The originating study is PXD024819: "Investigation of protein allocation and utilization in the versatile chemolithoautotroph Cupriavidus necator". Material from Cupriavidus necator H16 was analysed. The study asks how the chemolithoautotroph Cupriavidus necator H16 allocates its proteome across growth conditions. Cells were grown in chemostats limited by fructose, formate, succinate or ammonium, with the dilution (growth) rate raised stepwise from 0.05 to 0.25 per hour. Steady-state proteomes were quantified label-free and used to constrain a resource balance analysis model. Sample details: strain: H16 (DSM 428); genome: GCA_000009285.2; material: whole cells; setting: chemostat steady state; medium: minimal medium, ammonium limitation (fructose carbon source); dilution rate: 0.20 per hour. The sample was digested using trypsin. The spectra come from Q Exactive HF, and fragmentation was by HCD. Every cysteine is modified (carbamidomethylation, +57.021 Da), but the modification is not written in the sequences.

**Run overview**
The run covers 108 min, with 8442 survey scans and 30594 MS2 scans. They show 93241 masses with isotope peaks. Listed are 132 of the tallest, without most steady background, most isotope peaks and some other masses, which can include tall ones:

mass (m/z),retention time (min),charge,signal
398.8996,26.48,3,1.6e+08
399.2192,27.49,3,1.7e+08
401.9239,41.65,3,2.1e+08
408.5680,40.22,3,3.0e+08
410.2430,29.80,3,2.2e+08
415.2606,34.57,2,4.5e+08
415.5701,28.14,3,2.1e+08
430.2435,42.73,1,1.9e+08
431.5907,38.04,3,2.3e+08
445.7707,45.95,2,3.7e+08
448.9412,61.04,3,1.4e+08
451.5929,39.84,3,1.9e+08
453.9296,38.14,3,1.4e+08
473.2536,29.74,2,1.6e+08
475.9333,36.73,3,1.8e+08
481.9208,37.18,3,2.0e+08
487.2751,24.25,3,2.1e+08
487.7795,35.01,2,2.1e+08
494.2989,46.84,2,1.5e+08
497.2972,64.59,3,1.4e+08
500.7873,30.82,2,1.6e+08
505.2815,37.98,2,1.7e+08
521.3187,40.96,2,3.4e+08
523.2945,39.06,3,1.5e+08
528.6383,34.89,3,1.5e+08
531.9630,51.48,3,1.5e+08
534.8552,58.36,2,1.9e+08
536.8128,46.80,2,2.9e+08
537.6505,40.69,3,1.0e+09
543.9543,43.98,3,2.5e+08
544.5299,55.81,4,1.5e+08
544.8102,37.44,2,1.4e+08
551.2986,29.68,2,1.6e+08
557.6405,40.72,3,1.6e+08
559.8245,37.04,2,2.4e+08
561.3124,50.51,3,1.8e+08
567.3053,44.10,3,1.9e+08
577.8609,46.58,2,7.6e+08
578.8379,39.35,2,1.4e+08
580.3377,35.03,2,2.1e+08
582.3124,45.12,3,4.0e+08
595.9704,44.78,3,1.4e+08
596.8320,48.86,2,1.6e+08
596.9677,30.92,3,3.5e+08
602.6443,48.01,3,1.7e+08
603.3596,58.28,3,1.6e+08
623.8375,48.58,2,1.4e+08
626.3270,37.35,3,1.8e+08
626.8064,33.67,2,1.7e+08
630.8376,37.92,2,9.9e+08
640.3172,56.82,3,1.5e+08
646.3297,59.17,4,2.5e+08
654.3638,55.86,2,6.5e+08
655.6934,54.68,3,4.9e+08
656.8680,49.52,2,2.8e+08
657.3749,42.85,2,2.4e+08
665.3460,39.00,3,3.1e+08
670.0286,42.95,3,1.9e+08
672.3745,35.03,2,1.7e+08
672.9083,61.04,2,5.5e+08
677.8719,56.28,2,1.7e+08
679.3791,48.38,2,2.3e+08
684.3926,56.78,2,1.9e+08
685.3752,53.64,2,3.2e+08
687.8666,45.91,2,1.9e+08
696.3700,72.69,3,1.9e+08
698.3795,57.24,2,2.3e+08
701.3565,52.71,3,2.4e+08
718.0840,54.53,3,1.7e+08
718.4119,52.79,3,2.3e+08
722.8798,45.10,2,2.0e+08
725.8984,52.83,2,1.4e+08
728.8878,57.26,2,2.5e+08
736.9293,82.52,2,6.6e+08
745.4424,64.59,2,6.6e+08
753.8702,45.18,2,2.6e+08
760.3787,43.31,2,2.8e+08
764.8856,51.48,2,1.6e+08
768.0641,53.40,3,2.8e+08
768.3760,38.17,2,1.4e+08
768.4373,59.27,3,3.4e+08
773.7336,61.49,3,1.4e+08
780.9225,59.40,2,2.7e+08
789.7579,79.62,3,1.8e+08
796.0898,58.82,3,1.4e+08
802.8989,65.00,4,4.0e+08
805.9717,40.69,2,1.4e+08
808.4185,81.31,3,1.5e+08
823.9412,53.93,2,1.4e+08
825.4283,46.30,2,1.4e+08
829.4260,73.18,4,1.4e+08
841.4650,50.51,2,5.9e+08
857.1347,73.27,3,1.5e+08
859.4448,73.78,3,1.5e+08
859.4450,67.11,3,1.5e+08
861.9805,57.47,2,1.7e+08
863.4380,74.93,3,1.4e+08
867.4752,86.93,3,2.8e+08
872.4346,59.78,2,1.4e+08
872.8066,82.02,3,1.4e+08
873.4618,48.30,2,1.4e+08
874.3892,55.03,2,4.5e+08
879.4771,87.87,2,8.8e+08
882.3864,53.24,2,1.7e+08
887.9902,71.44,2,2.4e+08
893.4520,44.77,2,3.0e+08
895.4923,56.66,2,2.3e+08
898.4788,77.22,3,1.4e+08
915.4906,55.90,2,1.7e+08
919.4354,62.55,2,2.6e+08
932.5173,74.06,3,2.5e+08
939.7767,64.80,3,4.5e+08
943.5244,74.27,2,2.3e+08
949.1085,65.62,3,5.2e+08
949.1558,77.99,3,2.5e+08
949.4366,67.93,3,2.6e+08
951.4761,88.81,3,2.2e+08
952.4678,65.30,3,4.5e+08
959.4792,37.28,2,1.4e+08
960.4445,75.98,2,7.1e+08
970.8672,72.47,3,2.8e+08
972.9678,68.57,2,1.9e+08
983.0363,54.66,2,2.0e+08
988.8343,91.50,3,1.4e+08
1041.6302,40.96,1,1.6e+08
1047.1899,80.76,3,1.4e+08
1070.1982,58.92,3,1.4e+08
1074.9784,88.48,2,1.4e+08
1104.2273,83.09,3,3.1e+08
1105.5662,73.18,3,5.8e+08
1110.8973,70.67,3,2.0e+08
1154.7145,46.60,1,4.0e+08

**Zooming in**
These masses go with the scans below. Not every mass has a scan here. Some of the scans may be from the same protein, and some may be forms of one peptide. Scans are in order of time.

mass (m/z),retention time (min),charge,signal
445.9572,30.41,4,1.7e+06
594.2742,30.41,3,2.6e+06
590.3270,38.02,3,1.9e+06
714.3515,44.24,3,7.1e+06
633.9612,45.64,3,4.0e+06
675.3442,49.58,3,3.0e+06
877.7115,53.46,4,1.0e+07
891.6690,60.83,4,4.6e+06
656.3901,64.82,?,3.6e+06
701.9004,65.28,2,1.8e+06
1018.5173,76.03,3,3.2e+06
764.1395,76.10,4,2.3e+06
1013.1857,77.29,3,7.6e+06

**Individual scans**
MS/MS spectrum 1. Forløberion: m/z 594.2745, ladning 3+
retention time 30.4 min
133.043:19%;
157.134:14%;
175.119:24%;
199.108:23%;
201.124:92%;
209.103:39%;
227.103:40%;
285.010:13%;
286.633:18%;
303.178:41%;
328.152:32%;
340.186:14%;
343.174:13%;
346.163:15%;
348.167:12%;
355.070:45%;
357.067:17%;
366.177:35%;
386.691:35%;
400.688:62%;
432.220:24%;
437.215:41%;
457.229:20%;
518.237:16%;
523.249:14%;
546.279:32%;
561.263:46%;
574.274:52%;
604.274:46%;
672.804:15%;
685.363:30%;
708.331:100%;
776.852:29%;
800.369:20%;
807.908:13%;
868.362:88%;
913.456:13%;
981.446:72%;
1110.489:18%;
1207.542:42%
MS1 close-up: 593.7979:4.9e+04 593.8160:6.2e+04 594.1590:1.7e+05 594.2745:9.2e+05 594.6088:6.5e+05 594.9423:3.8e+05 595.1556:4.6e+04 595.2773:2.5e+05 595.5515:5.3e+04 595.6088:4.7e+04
Fragment annotation:
133.043 → immonium C(cam)
175.119 → y1
199.108 → internal PE-CO
201.124 → a2
209.103 → internal HA
227.103 → internal PE
303.178 → y2
340.186 → internal PEL
346.163 → internal HAH
348.167 → b3-H2O
366.177 → b3
400.688 → b7 2+
432.220 → y3
437.215 → b4
457.229 → b8 2+
518.237 → y12 3+
546.279 → a5
561.263 → y4
574.274 → b5
604.274 → y9 2+
672.804 → y10 2+
708.331 → y5
776.852 → y12 2+
800.369 → b7
868.362 → y6
913.456 → b8
981.446 → y7
1110.489 → y8
1207.542 → y9
Plausible peptides:
#1 DIHAHPELCFEEQR (99%)
From: Amidohydrolase (hipO, Q0K6J8)

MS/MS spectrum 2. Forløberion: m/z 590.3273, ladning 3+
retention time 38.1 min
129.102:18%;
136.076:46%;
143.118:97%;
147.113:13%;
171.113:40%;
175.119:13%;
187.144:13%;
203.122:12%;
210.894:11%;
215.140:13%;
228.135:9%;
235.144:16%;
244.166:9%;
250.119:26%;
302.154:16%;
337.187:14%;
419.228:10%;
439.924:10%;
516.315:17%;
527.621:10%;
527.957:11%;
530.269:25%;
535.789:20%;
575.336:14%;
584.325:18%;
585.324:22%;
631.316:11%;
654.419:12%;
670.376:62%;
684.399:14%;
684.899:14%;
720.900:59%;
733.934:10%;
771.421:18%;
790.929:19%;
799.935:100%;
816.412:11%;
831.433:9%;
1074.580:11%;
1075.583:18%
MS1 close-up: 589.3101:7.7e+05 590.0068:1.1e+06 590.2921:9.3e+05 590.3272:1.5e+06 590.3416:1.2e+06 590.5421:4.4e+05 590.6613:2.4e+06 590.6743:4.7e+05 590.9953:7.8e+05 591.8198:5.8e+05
Fragment annotation:
143.118 → a2
171.113 → b2
175.119 → y1
228.135 → b3
530.269 → y5
535.789 → y10 2+
584.325 → precursor-H2O 3+
585.324 → y11 2+
670.376 → y13 2+
720.900 → y14 2+
771.421 → y15 2+
790.929 → y16-H2O 2+
799.935 → y16 2+
Plausible peptides:
#1 GLGTTGLVGVIRN(+0.98)GNSPR (85%)
From: Amidohydrolase (hipO, Q0K6J8)

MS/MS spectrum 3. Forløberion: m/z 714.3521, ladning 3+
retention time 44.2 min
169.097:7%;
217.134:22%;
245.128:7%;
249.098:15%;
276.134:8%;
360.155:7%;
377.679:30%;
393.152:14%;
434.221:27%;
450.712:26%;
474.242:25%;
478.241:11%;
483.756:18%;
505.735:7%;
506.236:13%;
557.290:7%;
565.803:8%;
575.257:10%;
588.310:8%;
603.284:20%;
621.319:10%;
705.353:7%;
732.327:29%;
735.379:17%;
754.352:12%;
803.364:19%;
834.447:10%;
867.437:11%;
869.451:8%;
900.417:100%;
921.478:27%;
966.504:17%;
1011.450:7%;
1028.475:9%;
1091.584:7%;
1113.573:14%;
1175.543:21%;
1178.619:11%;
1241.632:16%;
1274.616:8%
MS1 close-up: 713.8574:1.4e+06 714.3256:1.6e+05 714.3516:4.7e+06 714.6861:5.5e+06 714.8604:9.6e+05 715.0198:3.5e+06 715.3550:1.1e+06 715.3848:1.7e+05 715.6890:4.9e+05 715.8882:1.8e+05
Fragment annotation:
169.097 → internal PA
217.134 → a2
245.128 → b2
276.134 → internal FQ
360.155 → b3
377.679 → b7 2+
434.221 → b8 2+
450.712 → y10 2+
474.242 → y6
483.756 → b9 2+
505.735 → y11-H2O 2+
557.290 → b10 2+
603.284 → y7
621.319 → b11 2+
732.327 → y8
754.352 → b7
803.364 → y9
867.437 → b8
900.417 → y10
966.504 → b9
1011.450 → y11-NH3
1028.475 → y11
1113.573 → b10
1175.543 → y12
1241.632 → b11
1274.616 → y13
Plausible peptides:
#1 PFDGTVHLVFQPAEEGGGGAR (98%)
From: Amidohydrolase (hipO, Q0K6J8)

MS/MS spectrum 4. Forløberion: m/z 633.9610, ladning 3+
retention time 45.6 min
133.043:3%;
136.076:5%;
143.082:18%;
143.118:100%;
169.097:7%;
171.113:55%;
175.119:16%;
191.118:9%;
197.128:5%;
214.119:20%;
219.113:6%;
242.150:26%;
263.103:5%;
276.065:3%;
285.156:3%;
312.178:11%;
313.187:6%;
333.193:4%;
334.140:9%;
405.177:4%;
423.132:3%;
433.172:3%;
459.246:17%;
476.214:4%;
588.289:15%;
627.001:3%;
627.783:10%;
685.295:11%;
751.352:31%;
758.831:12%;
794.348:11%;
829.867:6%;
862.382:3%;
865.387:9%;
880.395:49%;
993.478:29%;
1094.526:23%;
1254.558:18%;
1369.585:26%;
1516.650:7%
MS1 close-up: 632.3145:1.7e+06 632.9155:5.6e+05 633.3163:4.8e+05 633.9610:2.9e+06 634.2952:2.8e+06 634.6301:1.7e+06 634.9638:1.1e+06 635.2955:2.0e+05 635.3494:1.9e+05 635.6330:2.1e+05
Fragment annotation:
133.043 → immonium C(cam)
136.076 → immonium Y
143.082 → internal AA
143.118 → a2
171.113 → b2
175.119 → y1
191.118 → internal AF-CO
214.119 → internal AAA
219.113 → internal AF
242.150 → b3
263.103 → internal FD
276.065 → internal DC
312.178 → y2
313.187 → b4
334.140 → internal AFD
405.177 → internal AAFD
423.132 → internal FDC
459.246 → y3
588.289 → y4
627.783 → y9 2+
685.295 → y10 2+
751.352 → y5
758.831 → y11 2+
794.348 → y12 2+
829.867 → y13 2+
862.382 → y6-H2O
865.387 → y14 2+
880.395 → y6
993.478 → y7
1094.526 → y8
1254.558 → y9
1369.585 → y10
1516.650 → y11
Plausible peptides:
#1 AVAAAFDCTIEYEFHR (99%)
From: Amidohydrolase (hipO, Q0K6J8)

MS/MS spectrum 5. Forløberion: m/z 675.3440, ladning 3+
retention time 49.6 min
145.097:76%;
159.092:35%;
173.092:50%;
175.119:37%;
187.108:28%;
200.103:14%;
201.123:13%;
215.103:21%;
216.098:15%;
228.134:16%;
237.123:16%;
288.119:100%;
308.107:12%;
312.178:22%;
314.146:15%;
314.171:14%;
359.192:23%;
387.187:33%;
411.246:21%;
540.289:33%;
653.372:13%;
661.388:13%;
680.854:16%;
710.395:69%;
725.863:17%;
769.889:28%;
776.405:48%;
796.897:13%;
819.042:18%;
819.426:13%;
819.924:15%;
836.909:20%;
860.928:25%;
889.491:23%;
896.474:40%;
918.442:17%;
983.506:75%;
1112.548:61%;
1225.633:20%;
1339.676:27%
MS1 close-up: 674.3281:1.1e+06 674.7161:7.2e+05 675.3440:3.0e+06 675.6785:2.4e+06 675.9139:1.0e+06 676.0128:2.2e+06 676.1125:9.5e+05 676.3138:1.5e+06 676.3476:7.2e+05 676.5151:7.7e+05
Fragment annotation:
145.097 → a2
159.092 → immonium W
173.092 → b2
175.119 → y1
187.108 → internal DV-CO
200.103 → internal AQ
215.103 → internal DV
228.134 → internal NL
288.119 → b3
312.178 → y2
314.146 → internal AQN
314.171 → internal DVV
359.192 → a4
387.187 → b4
411.246 → y3
540.289 → y4
653.372 → y5
710.395 → y6
725.863 → y12-NH3 2+
769.889 → y13 2+
819.426 → y14 2+
819.924 → y14 2+ iso1
896.474 → y7
983.506 → y8
1112.548 → y9
1225.633 → y10
1339.676 → y11
Plausible peptides:
#1 TADVVAQNLESWGIEVHR (99%)
From: Amidohydrolase (hipO, Q0K6J8)

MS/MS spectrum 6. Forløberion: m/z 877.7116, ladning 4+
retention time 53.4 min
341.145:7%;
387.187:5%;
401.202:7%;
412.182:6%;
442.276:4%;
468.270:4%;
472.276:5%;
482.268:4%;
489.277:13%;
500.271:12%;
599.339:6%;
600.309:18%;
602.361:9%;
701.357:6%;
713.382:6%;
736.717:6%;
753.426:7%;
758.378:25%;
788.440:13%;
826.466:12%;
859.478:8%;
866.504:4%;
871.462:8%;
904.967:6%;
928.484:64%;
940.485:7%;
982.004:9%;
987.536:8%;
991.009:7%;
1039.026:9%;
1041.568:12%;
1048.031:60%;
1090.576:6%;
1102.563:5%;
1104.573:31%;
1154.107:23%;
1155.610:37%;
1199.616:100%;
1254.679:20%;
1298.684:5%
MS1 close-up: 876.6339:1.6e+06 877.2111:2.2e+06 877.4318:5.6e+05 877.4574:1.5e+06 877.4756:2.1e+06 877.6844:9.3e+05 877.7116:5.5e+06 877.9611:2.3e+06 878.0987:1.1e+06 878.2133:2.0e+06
Fragment annotation:
341.145 → internal PDQ
387.187 → internal DTAV
401.202 → internal IDTA
412.182 → internal PDQA
468.270 → b9-H2O 2+
482.268 → b4
489.277 → y5
600.309 → y11 2+
602.361 → y6
736.717 → b21 3+
753.426 → b7
788.440 → y7
859.478 → y8
866.504 → b8
904.967 → b17 2+
940.485 → b18 2+
982.004 → b19-H2O 2+
987.536 → y9
991.009 → b19 2+
1039.026 → b20-H2O 2+
1048.031 → b20 2+
1102.563 → y10
1104.573 → b21 2+
1154.107 → b22 2+
1199.616 → y11
1298.684 → y12
Plausible peptides:
#1 RPIDTAVISVTQFHAGDATNIVPDQAWIGGTVR selected as M+2 (90%)
From: Amidohydrolase (hipO, Q0K6J8)

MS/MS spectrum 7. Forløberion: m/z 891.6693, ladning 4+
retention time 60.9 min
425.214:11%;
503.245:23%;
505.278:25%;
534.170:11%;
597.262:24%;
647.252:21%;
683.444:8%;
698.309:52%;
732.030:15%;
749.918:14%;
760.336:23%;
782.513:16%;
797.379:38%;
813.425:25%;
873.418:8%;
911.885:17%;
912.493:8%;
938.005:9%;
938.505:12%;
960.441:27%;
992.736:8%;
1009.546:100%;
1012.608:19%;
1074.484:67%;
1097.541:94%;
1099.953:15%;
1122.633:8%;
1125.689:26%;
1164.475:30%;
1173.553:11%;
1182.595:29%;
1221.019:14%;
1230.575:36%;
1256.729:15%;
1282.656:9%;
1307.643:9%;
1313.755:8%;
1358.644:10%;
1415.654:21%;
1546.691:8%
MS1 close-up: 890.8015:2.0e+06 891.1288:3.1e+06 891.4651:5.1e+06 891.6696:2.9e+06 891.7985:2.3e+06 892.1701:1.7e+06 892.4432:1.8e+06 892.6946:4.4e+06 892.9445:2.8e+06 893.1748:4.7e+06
Fragment annotation:
505.278 → y9 2+
813.425 → y7
911.885 → b17 2+
912.493 → y8
1009.546 → y9
1099.953 → b20 2+
1122.633 → y10
1164.475 → b21 2+
1221.019 → b22 2+
Plausible peptides:
#1 DAGHGIGPCMLHNPSYDFNDELLPVGSTFFVR selected as M+1 (60%)
From: Amidohydrolase (hipO, Q0K6J8), if the peptide is right

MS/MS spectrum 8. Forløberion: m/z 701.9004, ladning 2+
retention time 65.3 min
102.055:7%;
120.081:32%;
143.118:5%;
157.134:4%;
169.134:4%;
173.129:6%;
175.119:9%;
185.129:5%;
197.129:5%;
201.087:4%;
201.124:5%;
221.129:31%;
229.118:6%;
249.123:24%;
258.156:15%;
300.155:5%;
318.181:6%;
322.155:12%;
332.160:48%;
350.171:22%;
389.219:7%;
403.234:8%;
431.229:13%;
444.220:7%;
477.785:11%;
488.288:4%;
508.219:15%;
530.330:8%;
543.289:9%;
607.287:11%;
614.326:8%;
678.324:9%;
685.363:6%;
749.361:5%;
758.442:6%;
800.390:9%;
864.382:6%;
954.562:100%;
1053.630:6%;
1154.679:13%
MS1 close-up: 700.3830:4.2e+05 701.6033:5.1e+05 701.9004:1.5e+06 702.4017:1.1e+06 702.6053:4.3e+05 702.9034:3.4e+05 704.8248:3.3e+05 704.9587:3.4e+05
Fragment annotation:
102.055 → immonium E
120.081 → immonium F
169.134 → internal VP-CO
173.129 → internal TV-CO
175.119 → y1
197.129 → internal VP
201.124 → internal TV
221.129 → a2
229.118 → internal LD
249.123 → b2
332.160 → b3-H2O
350.171 → b3
431.229 → b4-H2O
477.785 → y8 2+
530.330 → y4
758.442 → b7
954.562 → y8
1053.630 → y9
1154.679 → y10
Plausible peptides:
#1 TFTVPVLDLIER (99%)
From: Amidohydrolase (hipO, Q0K6J8)

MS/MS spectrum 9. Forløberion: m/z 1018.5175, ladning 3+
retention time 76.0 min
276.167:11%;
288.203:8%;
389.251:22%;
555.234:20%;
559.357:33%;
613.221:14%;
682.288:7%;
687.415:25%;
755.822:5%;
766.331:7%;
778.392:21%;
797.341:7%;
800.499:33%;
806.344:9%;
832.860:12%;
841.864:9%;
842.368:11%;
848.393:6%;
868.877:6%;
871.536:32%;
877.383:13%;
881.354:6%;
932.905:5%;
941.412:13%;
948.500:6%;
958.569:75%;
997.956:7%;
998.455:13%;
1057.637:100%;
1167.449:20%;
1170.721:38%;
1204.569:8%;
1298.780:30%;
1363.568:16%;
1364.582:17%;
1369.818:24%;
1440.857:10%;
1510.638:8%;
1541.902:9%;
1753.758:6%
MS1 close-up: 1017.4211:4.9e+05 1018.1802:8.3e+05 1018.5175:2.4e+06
Fragment annotation:
276.167 → y2
389.251 → y3
555.234 → b6
559.357 → y5
613.221 → internal PNN(+0.98)GND
682.288 → b14 2+
687.415 → y6
755.822 → b15 2+
766.331 → b8
797.341 → b16-H2O 2+
800.499 → y7
806.344 → b16 2+
832.860 → b17-H2O 2+
841.864 → b17 2+
842.368 → b17 2+ iso1
868.877 → b18-NH3 2+
871.536 → y8
877.383 → b18 2+
881.354 → b9
932.905 → b19-NH3 2+
941.412 → b19 2+
958.569 → y9
997.956 → b20 2+
998.455 → b20 2+ iso1
1057.637 → y10
1167.449 → b12
1170.721 → y11
1298.780 → y12
1363.568 → b14
1364.582 → b14 iso1
1369.818 → y13
1440.857 → y14
1510.638 → b15
1541.902 → y15
1753.758 → b18
Plausible peptides:
#1 GAHAAM(+15.99)PNN(+0.98)GNDPVFTAAQIVSALQGIITR selected as M+2 (85%)
From: Amidohydrolase (hipO, Q0K6J8)

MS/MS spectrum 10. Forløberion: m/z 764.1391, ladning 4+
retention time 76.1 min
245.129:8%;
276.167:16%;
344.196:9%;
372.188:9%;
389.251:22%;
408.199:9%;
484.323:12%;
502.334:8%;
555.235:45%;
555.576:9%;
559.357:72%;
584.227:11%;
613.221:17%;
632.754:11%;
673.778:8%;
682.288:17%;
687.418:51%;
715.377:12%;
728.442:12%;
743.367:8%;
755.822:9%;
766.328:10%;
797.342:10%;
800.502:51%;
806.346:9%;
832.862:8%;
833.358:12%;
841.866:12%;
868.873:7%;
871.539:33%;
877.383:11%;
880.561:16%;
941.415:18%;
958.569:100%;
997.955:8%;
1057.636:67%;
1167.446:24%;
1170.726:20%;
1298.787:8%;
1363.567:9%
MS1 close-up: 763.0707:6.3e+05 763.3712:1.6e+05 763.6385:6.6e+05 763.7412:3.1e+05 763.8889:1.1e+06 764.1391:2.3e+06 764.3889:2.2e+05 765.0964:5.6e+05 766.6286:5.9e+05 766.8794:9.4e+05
Fragment annotation:
276.167 → y2
344.196 → internal PVF
372.188 → internal TAAQ
389.251 → y3
408.199 → b5
484.323 → y4-H2O
502.334 → y4
555.235 → b6
559.357 → y5
584.227 → b12 2+
613.221 → internal PNN(+0.98)GND
632.754 → b13 2+
673.778 → b14-NH3 2+
682.288 → b14 2+
687.418 → y6
755.822 → b15 2+
766.328 → b8
797.342 → b16-H2O 2+
800.502 → y7
806.346 → b16 2+
832.862 → b17-H2O 2+
833.358 → b17-NH3 2+
841.866 → b17 2+
868.873 → b18-NH3 2+
871.539 → y8
877.383 → b18 2+
941.415 → b19 2+
958.569 → y9
997.955 → b20 2+
1057.636 → y10
1167.446 → b12
1170.726 → y11
1298.787 → y12
1363.567 → b14
Plausible peptides:
#1 GAHAAM(+15.99)PNN(+0.98)GNDPVFTAAQIVSALQGIITR selected as M+2 (70%)
#2 GAHAAM(+15.99)PNNGN(+0.98)DPVFTAAQIVSALQGIITR selected as M+2 (15%)
From: Amidohydrolase (hipO, Q0K6J8)

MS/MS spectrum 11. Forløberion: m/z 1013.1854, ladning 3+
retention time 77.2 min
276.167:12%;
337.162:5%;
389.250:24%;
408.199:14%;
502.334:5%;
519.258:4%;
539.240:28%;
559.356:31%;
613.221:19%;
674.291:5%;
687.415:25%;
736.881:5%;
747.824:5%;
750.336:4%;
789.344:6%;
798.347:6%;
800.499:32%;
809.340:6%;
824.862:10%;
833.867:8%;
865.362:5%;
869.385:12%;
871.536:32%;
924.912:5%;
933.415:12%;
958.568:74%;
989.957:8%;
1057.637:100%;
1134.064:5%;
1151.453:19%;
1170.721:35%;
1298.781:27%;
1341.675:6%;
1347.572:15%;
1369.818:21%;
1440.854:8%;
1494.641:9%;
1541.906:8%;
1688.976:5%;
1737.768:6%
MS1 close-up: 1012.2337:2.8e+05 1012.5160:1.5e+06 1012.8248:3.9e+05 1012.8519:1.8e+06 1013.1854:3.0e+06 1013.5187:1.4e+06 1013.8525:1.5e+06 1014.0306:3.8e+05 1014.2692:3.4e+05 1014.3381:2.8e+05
Fragment annotation:
276.167 → y2
337.162 → b4
389.250 → y3
408.199 → b5
502.334 → y4
539.240 → b6
559.356 → y5
613.221 → internal PNN(+0.98)GND
674.291 → b14 2+
687.415 → y6
747.824 → b15 2+
750.336 → b8
789.344 → b16-H2O 2+
798.347 → b16 2+
800.499 → y7
824.862 → b17-H2O 2+
833.867 → b17 2+
865.362 → b9
869.385 → b18 2+
871.536 → y8
933.415 → b19 2+
958.568 → y9
989.957 → b20 2+
1057.637 → y10
1151.453 → b12
1170.721 → y11
1298.781 → y12
1341.675 → y26-NH3 2+
1347.572 → b14
1369.818 → y13
1440.854 → y14
1494.641 → b15
1541.906 → y15
1688.976 → y16
1737.768 → b18
Plausible peptides:
#1 GAHAAMPNN(+0.98)GNDPVFTAAQIVSALQGIITR selected as M+2 (85%)
From: Amidohydrolase (hipO, Q0K6J8)

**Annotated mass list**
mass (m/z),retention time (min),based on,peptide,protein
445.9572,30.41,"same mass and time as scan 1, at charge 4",DIHAHPELCFEEQR,hipO
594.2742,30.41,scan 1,DIHAHPELCFEEQR,hipO
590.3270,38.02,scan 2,GLGTTGLVGVIRN(+0.98)GNSPR,hipO
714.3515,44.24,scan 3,PFDGTVHLVFQPAEEGGGGAR,hipO
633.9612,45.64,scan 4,AVAAAFDCTIEYEFHR,hipO
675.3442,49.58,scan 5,TADVVAQNLESWGIEVHR,hipO
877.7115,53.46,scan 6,RPIDTAVISVTQFHAGDATNIVPDQAWIGGTVR selected as M+2,hipO
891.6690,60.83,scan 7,DAGHGIGPCMLHNPSYDFNDELLPVGSTFFVR selected as M+1 (uncertain),"hipO, if the peptide is right"
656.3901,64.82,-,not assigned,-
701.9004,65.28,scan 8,TFTVPVLDLIER,hipO
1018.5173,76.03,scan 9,GAHAAM(+15.99)PNN(+0.98)GNDPVFTAAQIVSALQGIITR selected as M+2,hipO
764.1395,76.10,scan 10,GAHAAM(+15.99)PNN(+0.98)GNDPVFTAAQIVSALQGIITR selected as M+2 (uncertain),hipO
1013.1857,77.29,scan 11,GAHAAMPNN(+0.98)GNDPVFTAAQIVSALQGIITR selected as M+2,hipO

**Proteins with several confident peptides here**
- Scans 1, 2, 3, 4, 5, 6, 8, 9, 10 and 11: 8 peptides of Amidohydrolase (hipO, Q0K6J8). These scans cover residues 20-69, 122-142, 194-223, 226-270 and 278-293 of its 397 residues. Scan 7 may belong here too.